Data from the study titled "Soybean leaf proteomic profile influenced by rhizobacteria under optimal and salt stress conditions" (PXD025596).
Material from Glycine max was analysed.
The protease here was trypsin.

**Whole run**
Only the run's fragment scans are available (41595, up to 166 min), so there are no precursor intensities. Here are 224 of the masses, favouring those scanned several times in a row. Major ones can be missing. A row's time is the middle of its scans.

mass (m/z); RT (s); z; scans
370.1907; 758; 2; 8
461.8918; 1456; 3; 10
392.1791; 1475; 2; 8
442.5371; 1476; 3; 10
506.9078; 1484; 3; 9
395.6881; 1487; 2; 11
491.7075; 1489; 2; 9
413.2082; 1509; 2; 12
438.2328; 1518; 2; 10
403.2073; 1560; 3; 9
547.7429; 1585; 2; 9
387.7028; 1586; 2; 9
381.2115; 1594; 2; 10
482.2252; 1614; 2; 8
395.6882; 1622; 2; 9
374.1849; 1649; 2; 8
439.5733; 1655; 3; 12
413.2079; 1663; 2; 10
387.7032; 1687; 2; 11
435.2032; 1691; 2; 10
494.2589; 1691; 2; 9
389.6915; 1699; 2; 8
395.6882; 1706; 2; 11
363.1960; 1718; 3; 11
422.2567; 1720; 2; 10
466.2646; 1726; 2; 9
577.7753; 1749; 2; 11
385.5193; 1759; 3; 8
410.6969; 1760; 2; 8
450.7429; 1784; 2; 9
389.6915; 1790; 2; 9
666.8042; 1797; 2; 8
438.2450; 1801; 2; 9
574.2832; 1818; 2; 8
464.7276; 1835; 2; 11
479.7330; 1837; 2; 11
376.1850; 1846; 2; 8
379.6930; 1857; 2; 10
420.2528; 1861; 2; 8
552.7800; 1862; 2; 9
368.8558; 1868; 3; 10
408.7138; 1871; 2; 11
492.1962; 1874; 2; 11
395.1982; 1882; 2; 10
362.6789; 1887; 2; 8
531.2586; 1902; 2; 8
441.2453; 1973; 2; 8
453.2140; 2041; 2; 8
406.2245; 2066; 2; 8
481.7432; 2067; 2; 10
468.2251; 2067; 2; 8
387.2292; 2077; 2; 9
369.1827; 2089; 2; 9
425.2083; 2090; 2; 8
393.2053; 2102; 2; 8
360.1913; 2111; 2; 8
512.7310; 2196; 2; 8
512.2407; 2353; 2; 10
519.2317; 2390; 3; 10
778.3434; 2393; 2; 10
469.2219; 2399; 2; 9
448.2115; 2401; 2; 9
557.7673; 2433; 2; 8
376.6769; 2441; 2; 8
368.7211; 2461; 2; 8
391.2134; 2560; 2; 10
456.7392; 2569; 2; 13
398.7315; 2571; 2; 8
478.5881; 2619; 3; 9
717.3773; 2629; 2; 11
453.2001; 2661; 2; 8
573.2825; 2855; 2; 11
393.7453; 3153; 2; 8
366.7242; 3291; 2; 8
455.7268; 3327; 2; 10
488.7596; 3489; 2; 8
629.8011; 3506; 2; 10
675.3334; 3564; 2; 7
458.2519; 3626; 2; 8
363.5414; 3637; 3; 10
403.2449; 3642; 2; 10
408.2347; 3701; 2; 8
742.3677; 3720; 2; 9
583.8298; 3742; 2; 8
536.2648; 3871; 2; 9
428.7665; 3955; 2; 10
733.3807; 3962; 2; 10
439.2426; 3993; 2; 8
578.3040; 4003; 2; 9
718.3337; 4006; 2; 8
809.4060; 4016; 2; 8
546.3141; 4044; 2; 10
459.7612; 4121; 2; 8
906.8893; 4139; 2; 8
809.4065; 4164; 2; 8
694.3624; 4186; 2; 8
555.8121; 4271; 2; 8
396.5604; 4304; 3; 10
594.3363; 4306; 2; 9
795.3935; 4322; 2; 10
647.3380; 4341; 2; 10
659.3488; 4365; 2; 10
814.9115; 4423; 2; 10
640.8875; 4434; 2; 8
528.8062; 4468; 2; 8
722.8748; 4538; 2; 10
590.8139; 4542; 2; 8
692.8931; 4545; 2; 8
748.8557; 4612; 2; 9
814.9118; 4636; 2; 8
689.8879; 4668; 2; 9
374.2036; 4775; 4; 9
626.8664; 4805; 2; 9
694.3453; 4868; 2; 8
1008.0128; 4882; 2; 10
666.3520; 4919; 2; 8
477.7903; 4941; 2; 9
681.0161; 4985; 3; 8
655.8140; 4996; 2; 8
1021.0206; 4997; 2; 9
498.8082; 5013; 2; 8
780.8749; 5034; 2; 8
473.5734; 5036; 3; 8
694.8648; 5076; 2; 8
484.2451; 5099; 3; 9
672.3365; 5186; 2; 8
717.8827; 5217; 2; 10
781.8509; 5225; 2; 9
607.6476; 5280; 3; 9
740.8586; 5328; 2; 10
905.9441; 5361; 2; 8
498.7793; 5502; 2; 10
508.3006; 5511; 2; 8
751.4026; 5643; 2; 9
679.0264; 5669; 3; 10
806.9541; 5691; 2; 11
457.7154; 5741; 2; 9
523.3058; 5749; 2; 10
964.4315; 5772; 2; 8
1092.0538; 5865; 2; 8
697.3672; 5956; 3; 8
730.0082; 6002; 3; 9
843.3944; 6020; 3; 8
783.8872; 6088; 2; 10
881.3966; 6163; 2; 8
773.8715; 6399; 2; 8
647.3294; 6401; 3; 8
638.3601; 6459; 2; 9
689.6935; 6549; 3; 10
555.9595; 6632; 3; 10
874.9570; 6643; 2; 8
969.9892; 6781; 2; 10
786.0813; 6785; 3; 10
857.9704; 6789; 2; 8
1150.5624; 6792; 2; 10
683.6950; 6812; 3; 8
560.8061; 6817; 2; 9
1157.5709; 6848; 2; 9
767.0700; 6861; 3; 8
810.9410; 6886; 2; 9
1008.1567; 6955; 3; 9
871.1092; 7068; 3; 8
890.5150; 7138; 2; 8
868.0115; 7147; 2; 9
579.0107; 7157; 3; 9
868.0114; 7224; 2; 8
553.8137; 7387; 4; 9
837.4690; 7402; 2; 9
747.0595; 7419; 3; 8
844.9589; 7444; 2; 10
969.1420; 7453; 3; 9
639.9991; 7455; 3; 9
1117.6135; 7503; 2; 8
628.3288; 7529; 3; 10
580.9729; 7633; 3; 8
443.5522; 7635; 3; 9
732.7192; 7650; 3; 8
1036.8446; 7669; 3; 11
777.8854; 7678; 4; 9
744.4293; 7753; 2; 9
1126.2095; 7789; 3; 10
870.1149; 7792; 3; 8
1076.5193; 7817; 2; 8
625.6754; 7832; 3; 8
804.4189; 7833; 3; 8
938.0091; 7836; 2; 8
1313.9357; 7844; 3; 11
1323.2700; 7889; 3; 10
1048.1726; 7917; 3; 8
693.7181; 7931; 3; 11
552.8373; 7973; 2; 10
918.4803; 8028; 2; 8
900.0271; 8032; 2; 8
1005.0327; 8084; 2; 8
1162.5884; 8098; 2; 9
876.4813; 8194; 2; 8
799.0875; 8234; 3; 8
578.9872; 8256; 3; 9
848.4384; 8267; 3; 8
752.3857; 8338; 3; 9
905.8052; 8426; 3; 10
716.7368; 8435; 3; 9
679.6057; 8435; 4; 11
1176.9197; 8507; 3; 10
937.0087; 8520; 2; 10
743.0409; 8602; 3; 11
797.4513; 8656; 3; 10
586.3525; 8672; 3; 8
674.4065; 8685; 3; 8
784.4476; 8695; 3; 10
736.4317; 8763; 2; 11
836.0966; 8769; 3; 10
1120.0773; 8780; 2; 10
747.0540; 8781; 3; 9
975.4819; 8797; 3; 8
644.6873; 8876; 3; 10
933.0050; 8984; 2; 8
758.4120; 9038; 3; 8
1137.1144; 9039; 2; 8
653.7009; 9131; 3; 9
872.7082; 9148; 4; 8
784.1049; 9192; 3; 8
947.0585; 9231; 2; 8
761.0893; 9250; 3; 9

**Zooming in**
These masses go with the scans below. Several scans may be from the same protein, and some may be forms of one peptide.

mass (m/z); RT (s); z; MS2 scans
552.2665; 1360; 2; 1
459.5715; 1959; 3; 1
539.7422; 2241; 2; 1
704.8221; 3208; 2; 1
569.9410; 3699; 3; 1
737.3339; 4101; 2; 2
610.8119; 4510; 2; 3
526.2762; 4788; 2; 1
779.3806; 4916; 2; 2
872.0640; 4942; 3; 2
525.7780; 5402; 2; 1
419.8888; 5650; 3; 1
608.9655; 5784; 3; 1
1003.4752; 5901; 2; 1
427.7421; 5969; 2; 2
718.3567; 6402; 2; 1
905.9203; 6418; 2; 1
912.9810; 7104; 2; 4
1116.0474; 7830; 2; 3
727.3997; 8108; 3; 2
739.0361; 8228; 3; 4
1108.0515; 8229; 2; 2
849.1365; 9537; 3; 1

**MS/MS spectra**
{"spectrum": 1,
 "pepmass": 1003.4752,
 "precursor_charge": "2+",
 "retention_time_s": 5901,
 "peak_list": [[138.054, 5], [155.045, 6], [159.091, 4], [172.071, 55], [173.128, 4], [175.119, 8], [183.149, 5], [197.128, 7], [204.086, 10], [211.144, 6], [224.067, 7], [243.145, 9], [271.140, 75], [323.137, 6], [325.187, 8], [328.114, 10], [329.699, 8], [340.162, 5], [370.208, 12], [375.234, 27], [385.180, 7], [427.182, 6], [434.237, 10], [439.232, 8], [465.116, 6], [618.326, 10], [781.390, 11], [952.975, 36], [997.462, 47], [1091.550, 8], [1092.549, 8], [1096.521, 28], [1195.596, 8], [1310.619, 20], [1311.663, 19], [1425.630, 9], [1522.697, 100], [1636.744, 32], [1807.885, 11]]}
ID: GNVVNPDDVVSEYGADSLR - firm
From: leucine--tRNA ligase (LOC100781232, I1KNG6)
Ion assignments:
* 155.05 = b2-NH3
* 172.07 = b2
* 175.12 = y1
* 243.15 = a3
* 271.14 = b3
* 328.11 = int(PDD)
* 370.21 = b4
* 375.23 = y3
* 427.18 = int(PDDV)
* 781.39 = y7
* 997.46 = y9
* 1096.52 = b11
* 1195.60 = y11
* 1310.62 = y12
* 1522.70 = y14
* 1636.74 = y15

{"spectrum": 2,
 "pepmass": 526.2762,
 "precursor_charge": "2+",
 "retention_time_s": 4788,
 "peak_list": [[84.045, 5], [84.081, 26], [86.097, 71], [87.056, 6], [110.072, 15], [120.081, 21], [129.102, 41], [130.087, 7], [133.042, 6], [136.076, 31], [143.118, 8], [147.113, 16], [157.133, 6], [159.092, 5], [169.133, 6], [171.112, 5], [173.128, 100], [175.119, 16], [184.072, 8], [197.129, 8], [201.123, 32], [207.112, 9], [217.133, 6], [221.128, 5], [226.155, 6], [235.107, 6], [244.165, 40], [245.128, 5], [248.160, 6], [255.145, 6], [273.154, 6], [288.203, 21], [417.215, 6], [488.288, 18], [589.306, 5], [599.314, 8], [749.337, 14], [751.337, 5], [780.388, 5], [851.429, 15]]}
ID: SLAYEPFPK - firm
From: leucine--tRNA ligase (LOC100781232, I1KNG6)
Ion assignments:
* 84.05 = imm(E-H2O)
* 84.08 = imm(K-NH3)
* 86.10 = imm(L/I)
* 120.08 = imm(F)
* 129.10 = y1-H2O
* 130.09 = y1-NH3
* 136.08 = imm(Y)
* 147.11 = y1
* 173.13 = a2
* 201.12 = b2
* 207.11 = int(AY-CO)
* 217.13 = int(PF-CO)
* 226.16 = y2-H2O
* 235.11 = int(AY)
* 244.17 = y2
* 245.13 = int(PF)
* 417.22 = b4-H2O
* 488.29 = y4
* 599.31 = y5-H2O
* 780.39 = y6
* 851.43 = y7

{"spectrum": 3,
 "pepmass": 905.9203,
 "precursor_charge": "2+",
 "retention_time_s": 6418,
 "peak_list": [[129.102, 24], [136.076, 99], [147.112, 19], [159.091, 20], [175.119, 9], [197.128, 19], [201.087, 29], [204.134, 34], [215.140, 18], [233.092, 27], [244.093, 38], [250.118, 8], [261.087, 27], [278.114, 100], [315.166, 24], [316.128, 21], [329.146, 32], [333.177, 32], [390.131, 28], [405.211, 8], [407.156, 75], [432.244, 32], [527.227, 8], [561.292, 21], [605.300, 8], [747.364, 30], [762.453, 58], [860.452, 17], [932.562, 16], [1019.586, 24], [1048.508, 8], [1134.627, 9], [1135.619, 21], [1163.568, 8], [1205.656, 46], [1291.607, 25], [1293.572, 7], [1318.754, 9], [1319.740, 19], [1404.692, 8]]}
ID: YNEIENGMLWEVEGK - firm
From: a variant or close relative of Translationally-controlled tumor protein homolog (TCTP, Q944T2)
Ion assignments:
* 129.10 = y1-H2O
* 136.08 = imm(Y)
* 147.11 = y1
* 159.09 = imm(W)
* 204.13 = y2
* 244.09 = int(NE)
* 250.12 = a2
* 261.09 = b2-NH3
* 278.11 = b2
* 315.17 = y3-H2O
* 316.13 = int(WE)
* 333.18 = y3
* 390.13 = b3-NH3
* 407.16 = b3
* 432.24 = y4
* 561.29 = y5
* 747.36 = y6
* 860.45 = y7
* 1048.51 = y9
* 1291.61 = y11
* 1404.69 = y12
Likely co-fragmented peptide: AEQYLADSGIPYTIIR, charge 2, m/z 905.47; its peaks: y1 175.12, b2 201.09, b3 329.15, y6 762.45, y8 932.56, y9 1019.59, y11 1205.66

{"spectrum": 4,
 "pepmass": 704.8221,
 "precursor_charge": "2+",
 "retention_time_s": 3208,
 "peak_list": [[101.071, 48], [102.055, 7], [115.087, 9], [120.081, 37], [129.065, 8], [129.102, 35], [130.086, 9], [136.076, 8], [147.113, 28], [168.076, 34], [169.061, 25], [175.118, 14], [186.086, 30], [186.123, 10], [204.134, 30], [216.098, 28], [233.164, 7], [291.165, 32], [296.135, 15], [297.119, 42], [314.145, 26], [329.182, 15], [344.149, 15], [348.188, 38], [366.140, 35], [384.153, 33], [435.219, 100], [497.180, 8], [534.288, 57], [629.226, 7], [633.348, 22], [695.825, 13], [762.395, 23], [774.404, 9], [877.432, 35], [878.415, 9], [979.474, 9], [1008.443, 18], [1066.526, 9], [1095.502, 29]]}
ID: QGQSMDEVVSGSGK - firm
From: Uncharacterized protein (C6TG03)
Ion assignments:
* 101.07 = a1
* 102.06 = imm(E)
* 129.10 = y1-H2O
* 130.09 = y1-NH3
* 147.11 = y1
* 168.08 = b2-H2O
* 169.06 = b2-NH3
* 186.09 = b2
* 186.12 = y2-H2O
* 204.13 = y2
* 216.10 = int(QS)
* 291.17 = y3
* 296.14 = b3-H2O
* 297.12 = b3-NH3
* 314.15 = b3
* 348.19 = y4
* 384.15 = b4-NH3
* 435.22 = y5
* 534.29 = y6
* 629.23 = b6-H2O
* 633.35 = y7
* 695.83 = precursor-H2O²⁺
* 762.40 = y8
* 877.43 = y9
* 1095.50 = y11

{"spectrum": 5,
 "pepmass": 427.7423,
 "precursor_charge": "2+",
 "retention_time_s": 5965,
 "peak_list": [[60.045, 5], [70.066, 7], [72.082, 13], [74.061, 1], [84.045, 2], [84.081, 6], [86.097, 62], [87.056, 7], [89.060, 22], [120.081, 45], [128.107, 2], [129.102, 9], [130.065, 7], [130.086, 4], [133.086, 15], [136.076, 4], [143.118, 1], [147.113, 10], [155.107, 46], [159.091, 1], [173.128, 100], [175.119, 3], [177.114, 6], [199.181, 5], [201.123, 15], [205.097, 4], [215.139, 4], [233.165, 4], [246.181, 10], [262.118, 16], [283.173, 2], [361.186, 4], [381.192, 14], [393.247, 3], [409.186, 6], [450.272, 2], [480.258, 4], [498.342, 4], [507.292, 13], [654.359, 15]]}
ID: SLFGGFVK - firm
From: Diphosphomevalonate decarboxylase (LOC100800990, I1NFB9)
Ion assignments:
* 60.05 = a1
* 72.08 = imm(V)
* 84.08 = imm(K-NH3)
* 86.10 = imm(L/I)
* 120.08 = imm(F)
* 129.10 = y1-H2O
* 130.09 = y1-NH3
* 147.11 = y1
* 173.13 = a2
* 201.12 = b2
* 205.10 = int(FG)
* 246.18 = y2
* 262.12 = int(FGG)
* 361.19 = int(GGFV)
* 393.25 = y3
* 409.19 = int(FGGF)
* 450.27 = y4
* 507.29 = y5
* 654.36 = y6

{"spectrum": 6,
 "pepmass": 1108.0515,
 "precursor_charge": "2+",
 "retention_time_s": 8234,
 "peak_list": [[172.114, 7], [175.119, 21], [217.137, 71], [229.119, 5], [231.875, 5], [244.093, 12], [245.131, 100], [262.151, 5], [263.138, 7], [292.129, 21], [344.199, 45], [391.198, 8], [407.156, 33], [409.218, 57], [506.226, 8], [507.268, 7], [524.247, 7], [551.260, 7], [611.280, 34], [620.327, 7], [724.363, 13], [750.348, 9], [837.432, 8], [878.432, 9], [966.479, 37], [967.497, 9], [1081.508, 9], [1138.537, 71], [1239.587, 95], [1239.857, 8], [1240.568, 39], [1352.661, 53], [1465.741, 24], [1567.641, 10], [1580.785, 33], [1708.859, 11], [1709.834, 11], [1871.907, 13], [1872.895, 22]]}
ID: MLVYQDLLTGDELLSDSFR - firm
From: Translationally-controlled tumor protein homolog (TCTP, Q944T2)
Ion assignments:
* 175.12 = y1
* 217.14 = a2
* 229.12 = int(DL)
* 244.09 = int(QD)
* 245.13 = b2
* 263.14 = int(VY)
* 292.13 = int(YQ)
* 344.20 = b3
* 391.20 = int(VYQ)
* 407.16 = int(YQD)
* 409.22 = y3
* 506.23 = y4-H2O
* 507.27 = b4
* 524.25 = y4
* 611.28 = y5
* 724.36 = y6
* 750.35 = b6
* 837.43 = y7
* 966.48 = y8
* 1081.51 = y9
* 1138.54 = y10
* 1239.59 = y11
* 1352.66 = y12
* 1465.74 = y13
* 1580.79 = y14
* 1708.86 = y15
* 1871.91 = y16
* 1872.90 = y16 M+1

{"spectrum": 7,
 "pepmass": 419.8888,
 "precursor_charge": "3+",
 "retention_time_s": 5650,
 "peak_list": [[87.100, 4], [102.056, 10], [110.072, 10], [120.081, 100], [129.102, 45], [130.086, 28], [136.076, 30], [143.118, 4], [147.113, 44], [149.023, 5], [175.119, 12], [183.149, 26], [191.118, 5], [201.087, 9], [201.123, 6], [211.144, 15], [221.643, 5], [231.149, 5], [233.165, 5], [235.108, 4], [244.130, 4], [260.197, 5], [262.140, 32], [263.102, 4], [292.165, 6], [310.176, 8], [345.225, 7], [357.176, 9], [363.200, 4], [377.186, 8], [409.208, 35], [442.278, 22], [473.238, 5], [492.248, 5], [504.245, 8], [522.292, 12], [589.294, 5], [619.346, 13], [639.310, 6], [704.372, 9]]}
ID: YKAEFPIFDK - firm
From: Glutathione peroxidase (LOC100305775, I1MX60)
Ion assignments:
* 102.06 = imm(E)
* 120.08 = imm(F)
* 129.10 = y1-H2O
* 130.09 = y1-NH3
* 136.08 = imm(Y)
* 147.11 = y1
* 183.15 = int(PI-CO)
* 201.09 = int(AE)
* 211.14 = int(PI)
* 235.11 = int(FD-CO)
* 244.13 = y2-H2O
* 262.14 = y2
* 263.10 = int(FD)
* 292.17 = b2
* 310.18 = y5²⁺
* 363.20 = b3
* 409.21 = y3
* 473.24 = int(PIFD)
* 492.25 = b4
* 522.29 = y4
* 619.35 = y5
* 639.31 = b5

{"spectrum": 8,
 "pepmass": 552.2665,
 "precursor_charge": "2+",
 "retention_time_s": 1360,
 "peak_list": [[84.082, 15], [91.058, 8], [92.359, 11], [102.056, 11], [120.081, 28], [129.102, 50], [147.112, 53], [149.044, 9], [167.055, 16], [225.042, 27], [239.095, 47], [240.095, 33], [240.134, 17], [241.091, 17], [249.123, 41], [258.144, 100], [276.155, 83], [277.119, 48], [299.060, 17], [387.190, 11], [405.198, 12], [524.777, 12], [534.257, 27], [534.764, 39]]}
ID: no reliable match

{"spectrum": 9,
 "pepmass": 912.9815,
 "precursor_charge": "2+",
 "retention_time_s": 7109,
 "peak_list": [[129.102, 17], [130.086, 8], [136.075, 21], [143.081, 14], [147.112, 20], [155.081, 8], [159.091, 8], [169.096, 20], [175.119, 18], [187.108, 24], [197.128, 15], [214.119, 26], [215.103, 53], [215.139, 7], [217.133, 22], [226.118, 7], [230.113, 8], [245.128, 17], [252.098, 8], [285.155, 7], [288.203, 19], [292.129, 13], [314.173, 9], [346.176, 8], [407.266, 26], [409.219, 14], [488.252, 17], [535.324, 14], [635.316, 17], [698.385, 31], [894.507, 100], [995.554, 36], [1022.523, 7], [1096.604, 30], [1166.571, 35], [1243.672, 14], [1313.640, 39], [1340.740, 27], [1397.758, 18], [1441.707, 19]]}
ID: VDVNGPFTTPVYQFLK - firm
From: Glutathione peroxidase (LOC100305775, I1MX60)
Ion assignments:
* 129.10 = y1-H2O
* 130.09 = y1-NH3
* 136.08 = imm(Y)
* 147.11 = y1
* 155.08 = int(GP)
* 187.11 = a2
* 197.13 = int(PV)
* 214.12 = int(VN)
* 215.10 = b2
* 217.13 = int(PF-CO)
* 245.13 = int(PF)
* 292.13 = int(YQ)
* 314.17 = b3
* 346.18 = int(PFT)
* 407.27 = y3
* 488.25 = int(PVYQ)
* 535.32 = y4
* 635.32 = int(PVYQF)
* 698.39 = y5
* 894.51 = y7
* 995.55 = y8
* 1096.60 = y9
* 1243.67 = y10
* 1340.74 = y11
* 1397.76 = y12

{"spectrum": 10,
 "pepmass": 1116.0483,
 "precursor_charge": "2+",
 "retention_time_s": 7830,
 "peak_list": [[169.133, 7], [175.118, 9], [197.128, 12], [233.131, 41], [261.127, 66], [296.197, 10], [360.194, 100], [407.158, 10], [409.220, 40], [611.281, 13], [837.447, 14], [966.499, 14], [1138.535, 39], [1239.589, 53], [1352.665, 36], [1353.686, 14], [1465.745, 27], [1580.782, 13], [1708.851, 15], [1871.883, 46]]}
Against scan 6, the neutral mass is about 15.99 Da heavier. Recurring here: scan 6's y8, y10, y11, y12, y13, y14, y15 and y16. Shifted by that mass: scan 6's b2 to 261.13, b3 to 360.19.
ID: M[Oxidation]LVYQDLLTGDELLSDSFR - firm
From: Translationally-controlled tumor protein homolog (TCTP, Q944T2)
Ion assignments:
* 175.12 = y1
* 197.13 = b2-CH4SO
* 233.13 = a2
* 261.13 = b2
* 296.20 = b3-CH4SO
* 360.19 = b3
* 407.16 = int(YQD)
* 409.22 = y3
* 611.28 = y5
* 837.45 = y7
* 966.50 = y8
* 1138.54 = y10
* 1239.59 = y11
* 1352.67 = y12
* 1465.75 = y13
* 1580.78 = y14
* 1708.85 = y15
* 1871.88 = y16

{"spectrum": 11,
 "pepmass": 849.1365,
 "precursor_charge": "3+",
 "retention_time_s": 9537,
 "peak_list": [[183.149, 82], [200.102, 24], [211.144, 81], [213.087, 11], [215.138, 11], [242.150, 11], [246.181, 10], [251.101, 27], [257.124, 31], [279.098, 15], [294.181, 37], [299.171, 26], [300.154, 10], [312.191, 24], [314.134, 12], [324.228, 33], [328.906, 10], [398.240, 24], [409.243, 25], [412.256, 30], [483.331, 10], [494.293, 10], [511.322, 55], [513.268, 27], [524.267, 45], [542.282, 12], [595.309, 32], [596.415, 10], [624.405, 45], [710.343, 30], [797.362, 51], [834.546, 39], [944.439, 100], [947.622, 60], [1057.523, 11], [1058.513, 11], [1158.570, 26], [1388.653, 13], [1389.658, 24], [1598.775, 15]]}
ID: LGIQVLPLLPITETLFSDADYVK - firm
From: glucan endo-1,3-beta-D-glucosidase (LOC100810004, I1N4K3)
Ion assignments:
* 183.15 = int(LP-CO)
* 211.14 = int(LP)
* 215.14 = int(IT)
* 242.15 = int(IQ)
* 246.18 = y2
* 251.10 = int(DY-CO)
* 279.10 = int(DY)
* 294.18 = int(PIT-H2O)
* 299.17 = int(GIQ)
* 312.19 = int(PIT)
* 324.23 = int(LPL)
* 398.24 = int(GIQV)
* 409.24 = y3
* 412.26 = b4
* 483.33 = a5
* 494.29 = b5-NH3
* 511.32 = b5
* 524.27 = y4
* 542.28 = int(PITET)
* 595.31 = y5
* 596.42 = a6
* 624.41 = b6
* 710.34 = y6
* 797.36 = y7
* 834.55 = b8
* 944.44 = y8
* 947.62 = b9
* 1057.52 = y9
* 1158.57 = y10
* 1388.65 = y12
* 1598.78 = y14

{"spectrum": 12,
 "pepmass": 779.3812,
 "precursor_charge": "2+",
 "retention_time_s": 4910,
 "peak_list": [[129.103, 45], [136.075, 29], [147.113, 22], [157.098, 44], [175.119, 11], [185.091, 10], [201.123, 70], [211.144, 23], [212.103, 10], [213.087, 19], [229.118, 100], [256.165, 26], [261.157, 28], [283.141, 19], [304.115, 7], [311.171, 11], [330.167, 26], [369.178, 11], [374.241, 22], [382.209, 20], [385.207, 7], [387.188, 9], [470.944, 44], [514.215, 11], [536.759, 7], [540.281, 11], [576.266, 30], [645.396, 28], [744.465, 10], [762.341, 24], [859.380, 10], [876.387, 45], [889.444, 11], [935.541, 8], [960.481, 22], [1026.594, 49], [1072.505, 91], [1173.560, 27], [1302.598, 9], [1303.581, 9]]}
ID: VGVETPVNWGNEEK - firm
From: Glycosyltransferase (LOC112997714, I1JPT3)
Ion assignments:
* 129.10 = a2
* 147.11 = y1
* 157.10 = b2
* 256.17 = b3
* 311.17 = int(PVN)
* 330.17 = int(VET)
* 385.21 = b4
* 387.19 = y3-H2O
* 536.76 = y9²⁺
* 576.27 = y5
* 762.34 = y6
* 876.39 = y7
* 1072.51 = y9
* 1173.56 = y10
* 1302.60 = y11

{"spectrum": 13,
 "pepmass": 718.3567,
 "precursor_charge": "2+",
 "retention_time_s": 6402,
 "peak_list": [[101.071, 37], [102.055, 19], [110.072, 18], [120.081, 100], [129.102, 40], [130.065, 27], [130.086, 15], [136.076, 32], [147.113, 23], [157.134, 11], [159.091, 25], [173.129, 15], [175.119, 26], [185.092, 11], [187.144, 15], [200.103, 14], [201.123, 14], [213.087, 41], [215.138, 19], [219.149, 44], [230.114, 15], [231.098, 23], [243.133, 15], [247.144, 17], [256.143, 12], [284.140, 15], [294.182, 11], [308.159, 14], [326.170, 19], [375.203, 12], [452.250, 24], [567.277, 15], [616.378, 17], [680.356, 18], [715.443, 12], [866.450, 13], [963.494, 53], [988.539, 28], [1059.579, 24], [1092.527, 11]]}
ID: ETIEPWLDGTFK - firm
From: glucan endo-1,3-beta-D-glucosidase (LOC100810004, I1N4K3)
Ion assignments:
* 102.06 = a1
* 120.08 = imm(F)
* 129.10 = y1-H2O
* 130.09 = y1-NH3
* 147.11 = y1
* 159.09 = imm(W)
* 187.14 = int(TI-CO)
* 213.09 = b2-H2O
* 215.14 = int(TI)
* 231.10 = b2
* 243.13 = int(IE)
* 256.14 = int(PW-CO)
* 284.14 = int(PW)
* 294.18 = y2
* 326.17 = b3-H2O
* 452.25 = y4
* 567.28 = y5
* 680.36 = y6
* 963.49 = y8
* 1092.53 = y9
Likely co-fragmented peptide: FVQAGSEVSALLGR, charge 2, m/z 717.39; its peaks: y1 175.12, b2 247.14, b3 375.20, y6 616.38, y7 715.44, y10 988.54, y11 1059.58

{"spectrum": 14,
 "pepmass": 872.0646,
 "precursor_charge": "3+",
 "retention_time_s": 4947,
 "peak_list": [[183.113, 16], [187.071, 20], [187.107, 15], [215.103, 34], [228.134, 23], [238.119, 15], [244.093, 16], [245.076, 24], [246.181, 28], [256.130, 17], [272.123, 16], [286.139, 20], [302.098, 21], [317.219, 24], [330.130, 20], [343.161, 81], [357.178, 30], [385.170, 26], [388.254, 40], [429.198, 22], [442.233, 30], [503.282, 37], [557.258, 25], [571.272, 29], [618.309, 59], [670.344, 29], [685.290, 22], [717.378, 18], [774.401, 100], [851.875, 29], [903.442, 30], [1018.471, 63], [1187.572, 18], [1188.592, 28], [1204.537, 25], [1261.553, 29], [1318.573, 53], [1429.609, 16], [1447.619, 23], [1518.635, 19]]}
ID: GAVDVDIGANPSAEGGGEDEGVDDAAVK - firm
From: Translationally-controlled tumor protein homolog (TCTP, Q944T2)
Ion assignments:
* 187.07 = int(EG)
* 187.11 = int(VD-CO)
* 215.10 = int(VD)
* 228.13 = b3
* 238.12 = int(PSA-H2O)
* 244.09 = int(EGG)
* 245.08 = int(ED)
* 246.18 = y2
* 256.13 = int(PSA)
* 272.12 = int(GVD)
* 286.14 = int(AVD)
* 302.10 = int(GED)
* 317.22 = y3
* 330.13 = int(DVD)
* 343.16 = b4
* 357.18 = int(DIGA)
* 385.17 = int(PSAE)
* 388.25 = y4
* 429.20 = int(VDVD)
* 442.23 = b5
* 503.28 = y5
* 557.26 = b6
* 618.31 = y6
* 670.34 = b7
* 717.38 = y7
* 774.40 = y8
* 851.88 = y18²⁺
* 903.44 = y9
* 1018.47 = y10
* 1204.54 = y12
* 1261.55 = y13
* 1318.57 = y14
* 1429.61 = y15-H2O
* 1447.62 = y15

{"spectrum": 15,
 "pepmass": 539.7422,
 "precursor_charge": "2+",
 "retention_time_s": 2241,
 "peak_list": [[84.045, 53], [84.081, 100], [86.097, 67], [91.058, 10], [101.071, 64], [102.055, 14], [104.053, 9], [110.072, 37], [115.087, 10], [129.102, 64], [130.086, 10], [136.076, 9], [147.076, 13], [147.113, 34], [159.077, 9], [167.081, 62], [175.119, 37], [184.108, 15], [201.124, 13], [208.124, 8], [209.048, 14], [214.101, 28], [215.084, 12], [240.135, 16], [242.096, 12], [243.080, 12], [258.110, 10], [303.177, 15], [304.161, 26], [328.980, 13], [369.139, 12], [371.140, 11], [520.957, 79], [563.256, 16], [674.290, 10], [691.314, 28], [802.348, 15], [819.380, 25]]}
ID: QMQQEMQR - good
From: PB1 domain-containing protein (LOC100810467, I1KQV6)
Ion assignments:
* 84.05 = imm(E-H2O)
* 101.07 = a1
* 102.06 = imm(E)
* 104.05 = imm(M)
* 175.12 = y1
* 242.10 = b2-H2O
* 243.08 = b2-NH3
* 303.18 = y2
* 371.14 = b3-NH3
* 563.26 = y4
* 674.29 = y5-NH3
* 691.31 = y5
* 802.35 = y6-NH3
* 819.38 = y6

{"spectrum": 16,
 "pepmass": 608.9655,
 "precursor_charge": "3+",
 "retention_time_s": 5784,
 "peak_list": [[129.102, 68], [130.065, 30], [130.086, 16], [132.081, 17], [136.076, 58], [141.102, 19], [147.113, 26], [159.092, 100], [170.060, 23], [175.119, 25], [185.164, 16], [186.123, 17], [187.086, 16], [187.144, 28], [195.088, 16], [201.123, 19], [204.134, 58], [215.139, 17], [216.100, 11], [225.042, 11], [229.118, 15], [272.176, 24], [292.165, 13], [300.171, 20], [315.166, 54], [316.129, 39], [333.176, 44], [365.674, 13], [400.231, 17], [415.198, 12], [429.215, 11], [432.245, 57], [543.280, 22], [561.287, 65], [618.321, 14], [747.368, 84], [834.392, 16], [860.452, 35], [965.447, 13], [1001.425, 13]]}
ID: YKEIENGMLWEVEGK - firm
From: Translationally-controlled tumor protein homolog (TCTP, Q944T2)
Ion assignments:
* 129.10 = y1-H2O
* 130.09 = y1-NH3
* 136.08 = imm(Y)
* 147.11 = y1
* 159.09 = imm(W)
* 186.12 = y2-H2O
* 201.12 = int(EV-CO)
* 204.13 = y2
* 229.12 = int(EV)
* 272.18 = int(LW-CO)
* 292.17 = b2
* 300.17 = int(LW)
* 315.17 = y3-H2O
* 316.13 = int(WE)
* 333.18 = y3
* 365.67 = y6-NH3²⁺
* 415.20 = int(WEV)
* 429.22 = int(LWE)
* 432.25 = y4
* 543.28 = y5-H2O
* 561.29 = y5
* 747.37 = y6
* 834.39 = b7
* 860.45 = y7
* 965.45 = b8

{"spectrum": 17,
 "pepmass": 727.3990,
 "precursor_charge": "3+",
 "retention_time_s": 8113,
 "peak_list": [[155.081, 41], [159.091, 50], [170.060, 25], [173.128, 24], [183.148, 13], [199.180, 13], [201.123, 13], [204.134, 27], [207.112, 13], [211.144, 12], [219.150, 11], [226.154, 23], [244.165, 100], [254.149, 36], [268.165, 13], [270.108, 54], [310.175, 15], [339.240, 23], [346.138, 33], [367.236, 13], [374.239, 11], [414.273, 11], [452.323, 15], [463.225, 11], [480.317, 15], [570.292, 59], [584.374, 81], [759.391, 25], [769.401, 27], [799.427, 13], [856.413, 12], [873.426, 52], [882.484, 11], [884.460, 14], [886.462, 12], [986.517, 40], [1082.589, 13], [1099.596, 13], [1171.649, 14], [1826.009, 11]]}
ID: GPVLLSDSIQALLNDETGLPK - firm
From: Diphosphomevalonate decarboxylase (LOC100800990, I1NFB9)
Ion assignments:
* 155.08 = b2
* 173.13 = int(LS-CO)
* 183.15 = int(LP-CO)
* 201.12 = int(LS)
* 211.14 = int(LP)
* 226.15 = a3
* 244.17 = y2
* 254.15 = b3
* 268.17 = int(GLP)
* 339.24 = y3-H2O
* 367.24 = b4
* 414.27 = y4
* 452.32 = a5
* 480.32 = b5
* 759.39 = y7
* 769.40 = b8
* 856.41 = y8-NH3
* 873.43 = y8
* 882.48 = b9
* 986.52 = y9
* 1082.59 = y10-NH3
* 1099.60 = y10

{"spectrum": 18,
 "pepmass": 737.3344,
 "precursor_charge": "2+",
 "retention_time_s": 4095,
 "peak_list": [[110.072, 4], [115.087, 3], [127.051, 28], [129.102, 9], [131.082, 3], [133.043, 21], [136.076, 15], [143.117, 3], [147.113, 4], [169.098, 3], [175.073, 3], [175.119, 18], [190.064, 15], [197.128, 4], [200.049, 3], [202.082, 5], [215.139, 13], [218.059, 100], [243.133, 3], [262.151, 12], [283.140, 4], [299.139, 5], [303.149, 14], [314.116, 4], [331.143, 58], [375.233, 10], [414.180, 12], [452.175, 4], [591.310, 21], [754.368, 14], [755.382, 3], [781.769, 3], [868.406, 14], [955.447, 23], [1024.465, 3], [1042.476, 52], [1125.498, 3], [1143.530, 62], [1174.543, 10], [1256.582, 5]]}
ID: C[Carbamidomethyl]GLTSSNYSELSR - firm
From: Glutathione peroxidase (LOC100305775, I1MX60)
Ion assignments:
* 133.04 = a1
* 136.08 = imm(Y)
* 175.07 = int(SS)
* 175.12 = y1
* 190.06 = a2
* 197.13 = int(LT-H2O)
* 200.05 = b2-H2O
* 202.08 = int(SN)
* 215.14 = int(LT)
* 218.06 = b2
* 243.13 = int(EL)
* 262.15 = y2
* 303.15 = a3
* 331.14 = b3
* 375.23 = y3
* 414.18 = b4-H2O
* 452.18 = int(SSNY)
* 591.31 = y5
* 754.37 = y6
* 868.41 = y7
* 955.45 = y8
* 1024.47 = y9-H2O
* 1042.48 = y9
* 1143.53 = y10

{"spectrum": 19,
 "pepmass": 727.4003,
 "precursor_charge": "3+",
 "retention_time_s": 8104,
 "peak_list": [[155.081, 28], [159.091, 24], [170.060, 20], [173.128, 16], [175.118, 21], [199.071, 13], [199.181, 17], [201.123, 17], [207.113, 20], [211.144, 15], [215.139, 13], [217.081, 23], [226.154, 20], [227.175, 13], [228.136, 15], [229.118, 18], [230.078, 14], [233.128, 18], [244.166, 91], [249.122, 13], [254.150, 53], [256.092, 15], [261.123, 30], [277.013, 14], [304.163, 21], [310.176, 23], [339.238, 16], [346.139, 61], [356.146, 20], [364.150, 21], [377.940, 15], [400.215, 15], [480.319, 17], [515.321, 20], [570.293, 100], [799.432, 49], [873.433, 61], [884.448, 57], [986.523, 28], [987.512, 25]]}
Same precursor as scan 17 and at about the same time. The peaks in common include scan 17's b2, b3, b5, y2, y8 and y9.
ID: GPVLLSDSIQALLNDETGLPK - good
From: Diphosphomevalonate decarboxylase (LOC100800990, I1NFB9)
Ion assignments:
* 155.08 = b2
* 226.15 = a3
* 244.17 = y2
* 254.15 = b3
* 339.24 = y3-H2O
* 480.32 = b5
* 515.32 = y5
* 873.43 = y8
* 986.52 = y9

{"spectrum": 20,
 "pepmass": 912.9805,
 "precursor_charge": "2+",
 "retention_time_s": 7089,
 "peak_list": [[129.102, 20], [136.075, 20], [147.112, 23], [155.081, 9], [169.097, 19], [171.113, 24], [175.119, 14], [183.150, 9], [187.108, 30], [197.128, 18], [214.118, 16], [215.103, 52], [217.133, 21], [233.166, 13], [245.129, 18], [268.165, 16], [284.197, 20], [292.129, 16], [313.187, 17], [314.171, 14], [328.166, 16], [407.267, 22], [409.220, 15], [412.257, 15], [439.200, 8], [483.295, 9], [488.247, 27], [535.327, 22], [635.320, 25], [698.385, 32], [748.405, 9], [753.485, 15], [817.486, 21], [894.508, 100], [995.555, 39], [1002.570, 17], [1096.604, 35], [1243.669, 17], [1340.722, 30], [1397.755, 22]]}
The same precursor as scan 9 and at about the same time. The peaks in common include scan 9's y4, y5, y7, y8, y9, y10, y11 and y12.
ID: VDVNGPFTTPVYQFLK - firm
From: Glutathione peroxidase (LOC100305775, I1MX60)
Ion assignments:
* 129.10 = y1-H2O
* 136.08 = imm(Y)
* 147.11 = y1
* 155.08 = int(GP)
* 187.11 = a2
* 197.13 = int(PV)
* 214.12 = int(VN)
* 215.10 = b2
* 217.13 = int(PF-CO)
* 245.13 = int(PF)
* 292.13 = int(YQ)
* 314.17 = b3
* 407.27 = y3
* 439.20 = int(YQF)
* 488.25 = int(PVYQ)
* 535.33 = y4
* 635.32 = int(PVYQF)
* 698.39 = y5
* 748.41 = int(PVYQFL)
* 894.51 = y7
* 995.56 = y8
* 1096.60 = y9
* 1243.67 = y10
* 1340.72 = y11
* 1397.76 = y12

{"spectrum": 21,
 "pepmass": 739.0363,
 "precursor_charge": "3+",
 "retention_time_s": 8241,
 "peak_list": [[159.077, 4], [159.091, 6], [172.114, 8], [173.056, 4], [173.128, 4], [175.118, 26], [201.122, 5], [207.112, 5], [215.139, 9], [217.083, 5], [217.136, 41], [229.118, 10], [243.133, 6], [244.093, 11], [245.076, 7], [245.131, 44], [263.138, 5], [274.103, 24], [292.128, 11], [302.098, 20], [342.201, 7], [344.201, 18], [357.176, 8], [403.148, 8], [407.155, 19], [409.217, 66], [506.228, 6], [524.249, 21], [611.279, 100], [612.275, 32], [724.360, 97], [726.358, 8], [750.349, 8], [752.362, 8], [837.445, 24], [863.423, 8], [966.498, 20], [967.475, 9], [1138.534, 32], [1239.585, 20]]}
Same neutral mass as scan 6, at another charge and at about the same time. The peaks in common include scan 6's y3, y4, y5, y6, y7, y8, y10 and y11.
ID: MLVYQDLLTGDELLSDSFR - firm
From: Translationally-controlled tumor protein homolog (TCTP, Q944T2)
Ion assignments:
* 159.08 = int(TG)
* 173.06 = int(GD)
* 173.13 = int(LS-CO)
* 175.12 = y1
* 201.12 = int(LS)
* 215.14 = int(LT)
* 217.08 = int(DE-CO)
* 217.14 = a2
* 229.12 = int(DL)
* 243.13 = int(EL)
* 244.09 = int(QD)
* 245.08 = int(DE)
* 245.13 = b2
* 263.14 = int(VY)
* 274.10 = int(TGD)
* 292.13 = int(YQ)
* 302.10 = int(GDE)
* 342.20 = int(DLL)
* 344.20 = b3
* 357.18 = int(QDL)
* 403.15 = int(TGDE)
* 407.16 = int(YQD)
* 409.22 = y3
* 506.23 = y4-H2O
* 524.25 = y4
* 611.28 = y5
* 724.36 = y6
* 750.35 = b6
* 837.45 = y7
* 863.42 = b7
* 966.50 = y8
* 1138.53 = y10
* 1239.59 = y11

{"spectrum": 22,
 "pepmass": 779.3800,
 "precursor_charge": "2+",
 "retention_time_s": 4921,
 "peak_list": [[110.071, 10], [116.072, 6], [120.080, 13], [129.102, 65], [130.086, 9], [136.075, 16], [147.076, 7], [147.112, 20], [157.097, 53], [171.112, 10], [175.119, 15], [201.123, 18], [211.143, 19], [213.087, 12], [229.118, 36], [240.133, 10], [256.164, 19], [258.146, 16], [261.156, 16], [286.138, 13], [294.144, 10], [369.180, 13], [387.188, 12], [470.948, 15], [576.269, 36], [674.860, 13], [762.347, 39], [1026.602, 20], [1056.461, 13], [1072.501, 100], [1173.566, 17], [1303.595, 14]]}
The same precursor as scan 12 and at about the same time. The peaks in common include scan 12's b2, b3, y1 and y9.
ID: VGVETPVNWGNEEK - firm
From: Glycosyltransferase (LOC112997714, I1JPT3)
Ion assignments:
* 129.10 = a2
* 130.09 = y1-NH3
* 147.11 = y1
* 157.10 = b2
* 201.12 = int(VE-CO)
* 229.12 = int(VE)
* 256.16 = b3
* 258.15 = y2-H2O
* 286.14 = int(GVE)
* 387.19 = y3-H2O
* 1072.50 = y9

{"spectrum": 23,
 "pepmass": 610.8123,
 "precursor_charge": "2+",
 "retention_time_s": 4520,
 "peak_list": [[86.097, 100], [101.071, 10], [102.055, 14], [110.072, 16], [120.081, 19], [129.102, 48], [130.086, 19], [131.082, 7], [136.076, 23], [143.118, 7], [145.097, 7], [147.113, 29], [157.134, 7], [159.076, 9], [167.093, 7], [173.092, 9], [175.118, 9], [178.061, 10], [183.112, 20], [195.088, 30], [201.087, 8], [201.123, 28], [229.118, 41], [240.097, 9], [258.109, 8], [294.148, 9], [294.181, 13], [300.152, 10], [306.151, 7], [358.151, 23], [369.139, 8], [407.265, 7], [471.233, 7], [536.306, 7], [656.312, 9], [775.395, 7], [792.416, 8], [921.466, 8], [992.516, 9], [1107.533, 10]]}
ID: LDAEQQELFK - firm
From: Translationally-controlled tumor protein homolog (TCTP, Q944T2)
Ion assignments:
* 86.10 = imm(L/I)
* 101.07 = imm(Q)
* 102.06 = imm(E)
* 120.08 = imm(F)
* 129.10 = y1-H2O
* 130.09 = y1-NH3
* 147.11 = y1
* 173.09 = int(AE-CO)
* 201.09 = int(AE)
* 201.12 = a2
* 229.12 = b2
* 240.10 = int(EQ-H2O)
* 258.11 = int(EQ)
* 294.18 = y2
* 300.15 = b3
* 407.27 = y3
* 536.31 = y4
* 775.40 = y6-NH3
* 792.42 = y6
* 921.47 = y7
* 1107.53 = y9

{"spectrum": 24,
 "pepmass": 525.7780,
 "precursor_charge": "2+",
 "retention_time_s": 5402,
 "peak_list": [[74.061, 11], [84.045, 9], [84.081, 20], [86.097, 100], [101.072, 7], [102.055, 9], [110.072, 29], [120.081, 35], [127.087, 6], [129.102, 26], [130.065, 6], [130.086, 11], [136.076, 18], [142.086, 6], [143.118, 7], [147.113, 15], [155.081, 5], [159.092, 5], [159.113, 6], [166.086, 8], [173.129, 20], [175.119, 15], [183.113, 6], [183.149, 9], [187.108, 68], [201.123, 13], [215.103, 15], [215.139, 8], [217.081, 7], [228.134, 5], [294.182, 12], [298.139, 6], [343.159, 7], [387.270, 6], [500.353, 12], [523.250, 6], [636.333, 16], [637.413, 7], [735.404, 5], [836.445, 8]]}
ID: DVTVLNDFK - firm
From: glucan endo-1,3-beta-D-glucosidase (LOC100810004, I1N4K3)
Ion assignments:
* 74.06 = imm(T)
* 84.08 = imm(K-NH3)
* 86.10 = imm(L/I)
* 120.08 = imm(F)
* 129.10 = y1-H2O
* 130.09 = y1-NH3
* 147.11 = y1
* 173.13 = int(VT-CO)
* 183.11 = int(VT-H2O)
* 187.11 = a2
* 201.12 = int(VT)
* 215.10 = b2
* 228.13 = int(LN)
* 294.18 = y2
* 298.14 = b3-H2O
* 343.16 = int(LND)
* 523.25 = y4
* 636.33 = y5
* 735.40 = y6
* 836.45 = y7

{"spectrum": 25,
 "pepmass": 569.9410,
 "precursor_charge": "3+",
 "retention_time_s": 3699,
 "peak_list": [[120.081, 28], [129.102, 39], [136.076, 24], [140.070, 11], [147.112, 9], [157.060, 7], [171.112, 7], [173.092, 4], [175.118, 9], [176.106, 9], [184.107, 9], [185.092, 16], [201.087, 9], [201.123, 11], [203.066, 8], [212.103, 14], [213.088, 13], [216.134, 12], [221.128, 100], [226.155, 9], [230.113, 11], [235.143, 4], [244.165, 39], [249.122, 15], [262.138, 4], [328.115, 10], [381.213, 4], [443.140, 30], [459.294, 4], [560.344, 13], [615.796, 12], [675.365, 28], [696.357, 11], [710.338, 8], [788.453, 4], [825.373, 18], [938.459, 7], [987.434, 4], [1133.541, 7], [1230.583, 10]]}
ID: TFQTPDDDIDTSKPK - firm
From: leucine--tRNA ligase (LOC100781232, I1KNG6)
Ion assignments:
* 120.08 = imm(F)
* 129.10 = y1-H2O
* 147.11 = y1
* 185.09 = int(PD-CO)
* 212.10 = int(QT-H2O)
* 213.09 = int(PD)
* 216.13 = int(SK)
* 221.13 = a2
* 226.16 = y2-H2O
* 230.11 = int(QT)
* 244.17 = y2
* 249.12 = b2
* 328.12 = int(PDD)
* 443.14 = int(PDDD)
* 459.29 = y4
* 560.34 = y5
* 615.80 = y11²⁺
* 675.37 = y6
* 788.45 = y7
* 1133.54 = y10
* 1230.58 = y11

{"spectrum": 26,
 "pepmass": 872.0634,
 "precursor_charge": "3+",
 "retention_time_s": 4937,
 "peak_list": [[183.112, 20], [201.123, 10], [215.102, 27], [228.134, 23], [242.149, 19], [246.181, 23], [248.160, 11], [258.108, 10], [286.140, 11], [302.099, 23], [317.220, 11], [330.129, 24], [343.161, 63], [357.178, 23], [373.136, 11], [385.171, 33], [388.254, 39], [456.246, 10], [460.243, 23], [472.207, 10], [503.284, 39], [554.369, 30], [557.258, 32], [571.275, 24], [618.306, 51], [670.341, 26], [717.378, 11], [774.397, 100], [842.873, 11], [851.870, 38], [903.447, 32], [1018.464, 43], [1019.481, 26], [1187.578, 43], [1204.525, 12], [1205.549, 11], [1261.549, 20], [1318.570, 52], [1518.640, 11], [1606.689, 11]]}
Same precursor as scan 14 and at about the same time. The peaks in common include that scan's y7, y8, y9, y10, y12, y13, y14 and y18²⁺.
ID: GAVDVDIGANPSAEGGGEDEGVDDAAVK - firm
From: Translationally-controlled tumor protein homolog (TCTP, Q944T2)
Ion assignments:
* 215.10 = int(VD)
* 228.13 = b3
* 242.15 = int(IGA)
* 246.18 = y2
* 258.11 = int(AEG)
* 286.14 = int(AVD)
* 302.10 = int(GED)
* 317.22 = y3
* 330.13 = int(DVD)
* 343.16 = b4
* 357.18 = int(DIGA)
* 373.14 = int(DDAA)
* 385.17 = int(PSAE)
* 388.25 = y4
* 503.28 = y5
* 557.26 = b6
* 618.31 = y6
* 670.34 = b7
* 717.38 = y7
* 774.40 = y8
* 842.87 = y18-H2O²⁺
* 851.87 = y18²⁺
* 903.45 = y9
* 1018.46 = y10
* 1204.53 = y12
* 1261.55 = y13
* 1318.57 = y14
* 1518.64 = y16

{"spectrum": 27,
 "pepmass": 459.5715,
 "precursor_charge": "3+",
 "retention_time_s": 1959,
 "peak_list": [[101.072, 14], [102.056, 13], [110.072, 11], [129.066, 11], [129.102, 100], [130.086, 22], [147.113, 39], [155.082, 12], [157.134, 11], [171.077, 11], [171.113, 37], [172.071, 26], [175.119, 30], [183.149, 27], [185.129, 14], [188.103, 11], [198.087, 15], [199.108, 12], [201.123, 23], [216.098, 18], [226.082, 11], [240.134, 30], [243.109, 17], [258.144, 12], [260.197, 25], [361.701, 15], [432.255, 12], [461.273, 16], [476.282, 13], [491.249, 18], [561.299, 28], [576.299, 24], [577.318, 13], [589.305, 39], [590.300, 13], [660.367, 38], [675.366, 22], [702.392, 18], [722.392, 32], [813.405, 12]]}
ID: TPIATDSNTSNKK - good
From: Uncharacterized protein (C6TG03)
Ion assignments:
* 129.10 = y1-H2O
* 130.09 = y1-NH3
* 147.11 = y1
* 171.11 = a2
* 199.11 = b2
* 476.28 = y4

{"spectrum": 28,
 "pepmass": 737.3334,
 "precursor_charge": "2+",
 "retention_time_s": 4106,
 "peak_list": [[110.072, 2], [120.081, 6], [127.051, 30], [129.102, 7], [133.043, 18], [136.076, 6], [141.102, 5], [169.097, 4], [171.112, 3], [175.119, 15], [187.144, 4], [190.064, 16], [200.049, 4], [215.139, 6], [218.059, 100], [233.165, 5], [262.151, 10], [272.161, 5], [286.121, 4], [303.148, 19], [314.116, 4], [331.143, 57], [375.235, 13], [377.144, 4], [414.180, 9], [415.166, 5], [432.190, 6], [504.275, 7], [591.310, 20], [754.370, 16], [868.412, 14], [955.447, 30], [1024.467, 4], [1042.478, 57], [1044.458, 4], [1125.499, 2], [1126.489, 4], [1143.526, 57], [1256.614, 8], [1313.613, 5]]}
The same precursor as scan 18 and at about the same time. The peaks in common include scan 18's y2, y3, y5, y6, y7, y8, y9 and y10.
ID: C[Carbamidomethyl]GLTSSNYSELSR - firm
From: Glutathione peroxidase (LOC100305775, I1MX60)
Ion assignments:
* 133.04 = a1
* 136.08 = imm(Y)
* 171.11 = int(GL)
* 175.12 = y1
* 187.14 = int(LT-CO)
* 190.06 = a2
* 200.05 = b2-H2O
* 215.14 = int(LT)
* 218.06 = b2
* 262.15 = y2
* 272.16 = int(GLT)
* 303.15 = a3
* 331.14 = b3
* 375.24 = y3
* 414.18 = b4-H2O
* 432.19 = b4
* 504.28 = y4
* 591.31 = y5
* 754.37 = y6
* 868.41 = y7
* 955.45 = y8
* 1024.47 = y9-H2O
* 1042.48 = y9
* 1126.49 = y10-NH3
* 1143.53 = y10
* 1256.61 = y11

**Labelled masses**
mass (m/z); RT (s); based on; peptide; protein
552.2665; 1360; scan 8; unknown; -
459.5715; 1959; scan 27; TPIATDSNTSNKK; Uncharacterized protein (C6TG03)
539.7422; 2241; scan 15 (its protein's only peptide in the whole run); QMQQEMQR; PB1 domain-containing protein (I1KQV6) (rests on one peptide)
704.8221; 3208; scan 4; QGQSMDEVVSGSGK; Uncharacterized protein (C6TG03)
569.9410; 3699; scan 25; TFQTPDDDIDTSKPK; leucine--tRNA ligase (I1KNG6)
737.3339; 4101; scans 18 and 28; C[Carbamidomethyl]GLTSSNYSELSR; Glutathione peroxidase (I1MX60)
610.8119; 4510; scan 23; LDAEQQELFK; TCTP
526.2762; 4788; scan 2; SLAYEPFPK; leucine--tRNA ligase (I1KNG6)
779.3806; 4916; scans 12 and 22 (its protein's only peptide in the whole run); VGVETPVNWGNEEK; Glycosyltransferase (I1JPT3) (rests on one peptide)
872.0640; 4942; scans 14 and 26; GAVDVDIGANPSAEGGGEDEGVDDAAVK; TCTP
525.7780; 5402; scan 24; DVTVLNDFK; glucan endo-1,3-beta-D-glucosidase (I1N4K3)
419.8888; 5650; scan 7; YKAEFPIFDK; Glutathione peroxidase (I1MX60)
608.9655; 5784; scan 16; YKEIENGMLWEVEGK; TCTP
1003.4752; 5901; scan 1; GNVVNPDDVVSEYGADSLR; leucine--tRNA ligase (I1KNG6)
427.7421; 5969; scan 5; SLFGGFVK; Diphosphomevalonate decarboxylase (I1NFB9)
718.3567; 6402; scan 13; ETIEPWLDGTFK; glucan endo-1,3-beta-D-glucosidase (I1N4K3)
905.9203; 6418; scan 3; YNEIENGMLWEVEGK; a variant or close relative of TCTP
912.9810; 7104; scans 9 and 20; VDVNGPFTTPVYQFLK; Glutathione peroxidase (I1MX60)
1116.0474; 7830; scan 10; M[Oxidation]LVYQDLLTGDELLSDSFR; TCTP
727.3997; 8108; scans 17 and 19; GPVLLSDSIQALLNDETGLPK; Diphosphomevalonate decarboxylase (I1NFB9)
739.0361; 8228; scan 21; MLVYQDLLTGDELLSDSFR; TCTP
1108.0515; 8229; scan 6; MLVYQDLLTGDELLSDSFR; TCTP
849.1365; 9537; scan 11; LGIQVLPLLPITETLFSDADYVK; glucan endo-1,3-beta-D-glucosidase (I1N4K3)

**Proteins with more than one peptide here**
- Scans 1, 2 and 25: 3 peptides of leucine--tRNA ligase (LOC100781232, I1KNG6). These scans cover residues 102-116, 735-753 and 884-892 of its 972 residues.
- Scans 3, 6, 10, 14, 16, 21, 23 and 26: 5 peptides of Translationally-controlled tumor protein homolog (TCTP, Q944T2) or of its close relatives.
- Scans 4 and 27: 2 peptides of Uncharacterized protein (C6TG03). These scans cover residues 114-127 and 130-142 of its 150 residues.
- Scans 5, 17 and 19: 2 peptides of Diphosphomevalonate decarboxylase (LOC100800990, I1NFB9). These scans cover residues 170-177 and 401-421 of its 421 residues.
- Scans 7, 9, 18, 20 and 28: 3 peptides of Glutathione peroxidase (LOC100305775, I1MX60). These scans cover residues 109-121 and 160-185 of its 234 residues.
- Scans 11, 13 and 24: 3 peptides of glucan endo-1,3-beta-D-glucosidase (LOC100810004, I1N4K3). These scans cover residues 264-272, 369-380 and 576-598 of its 655 residues.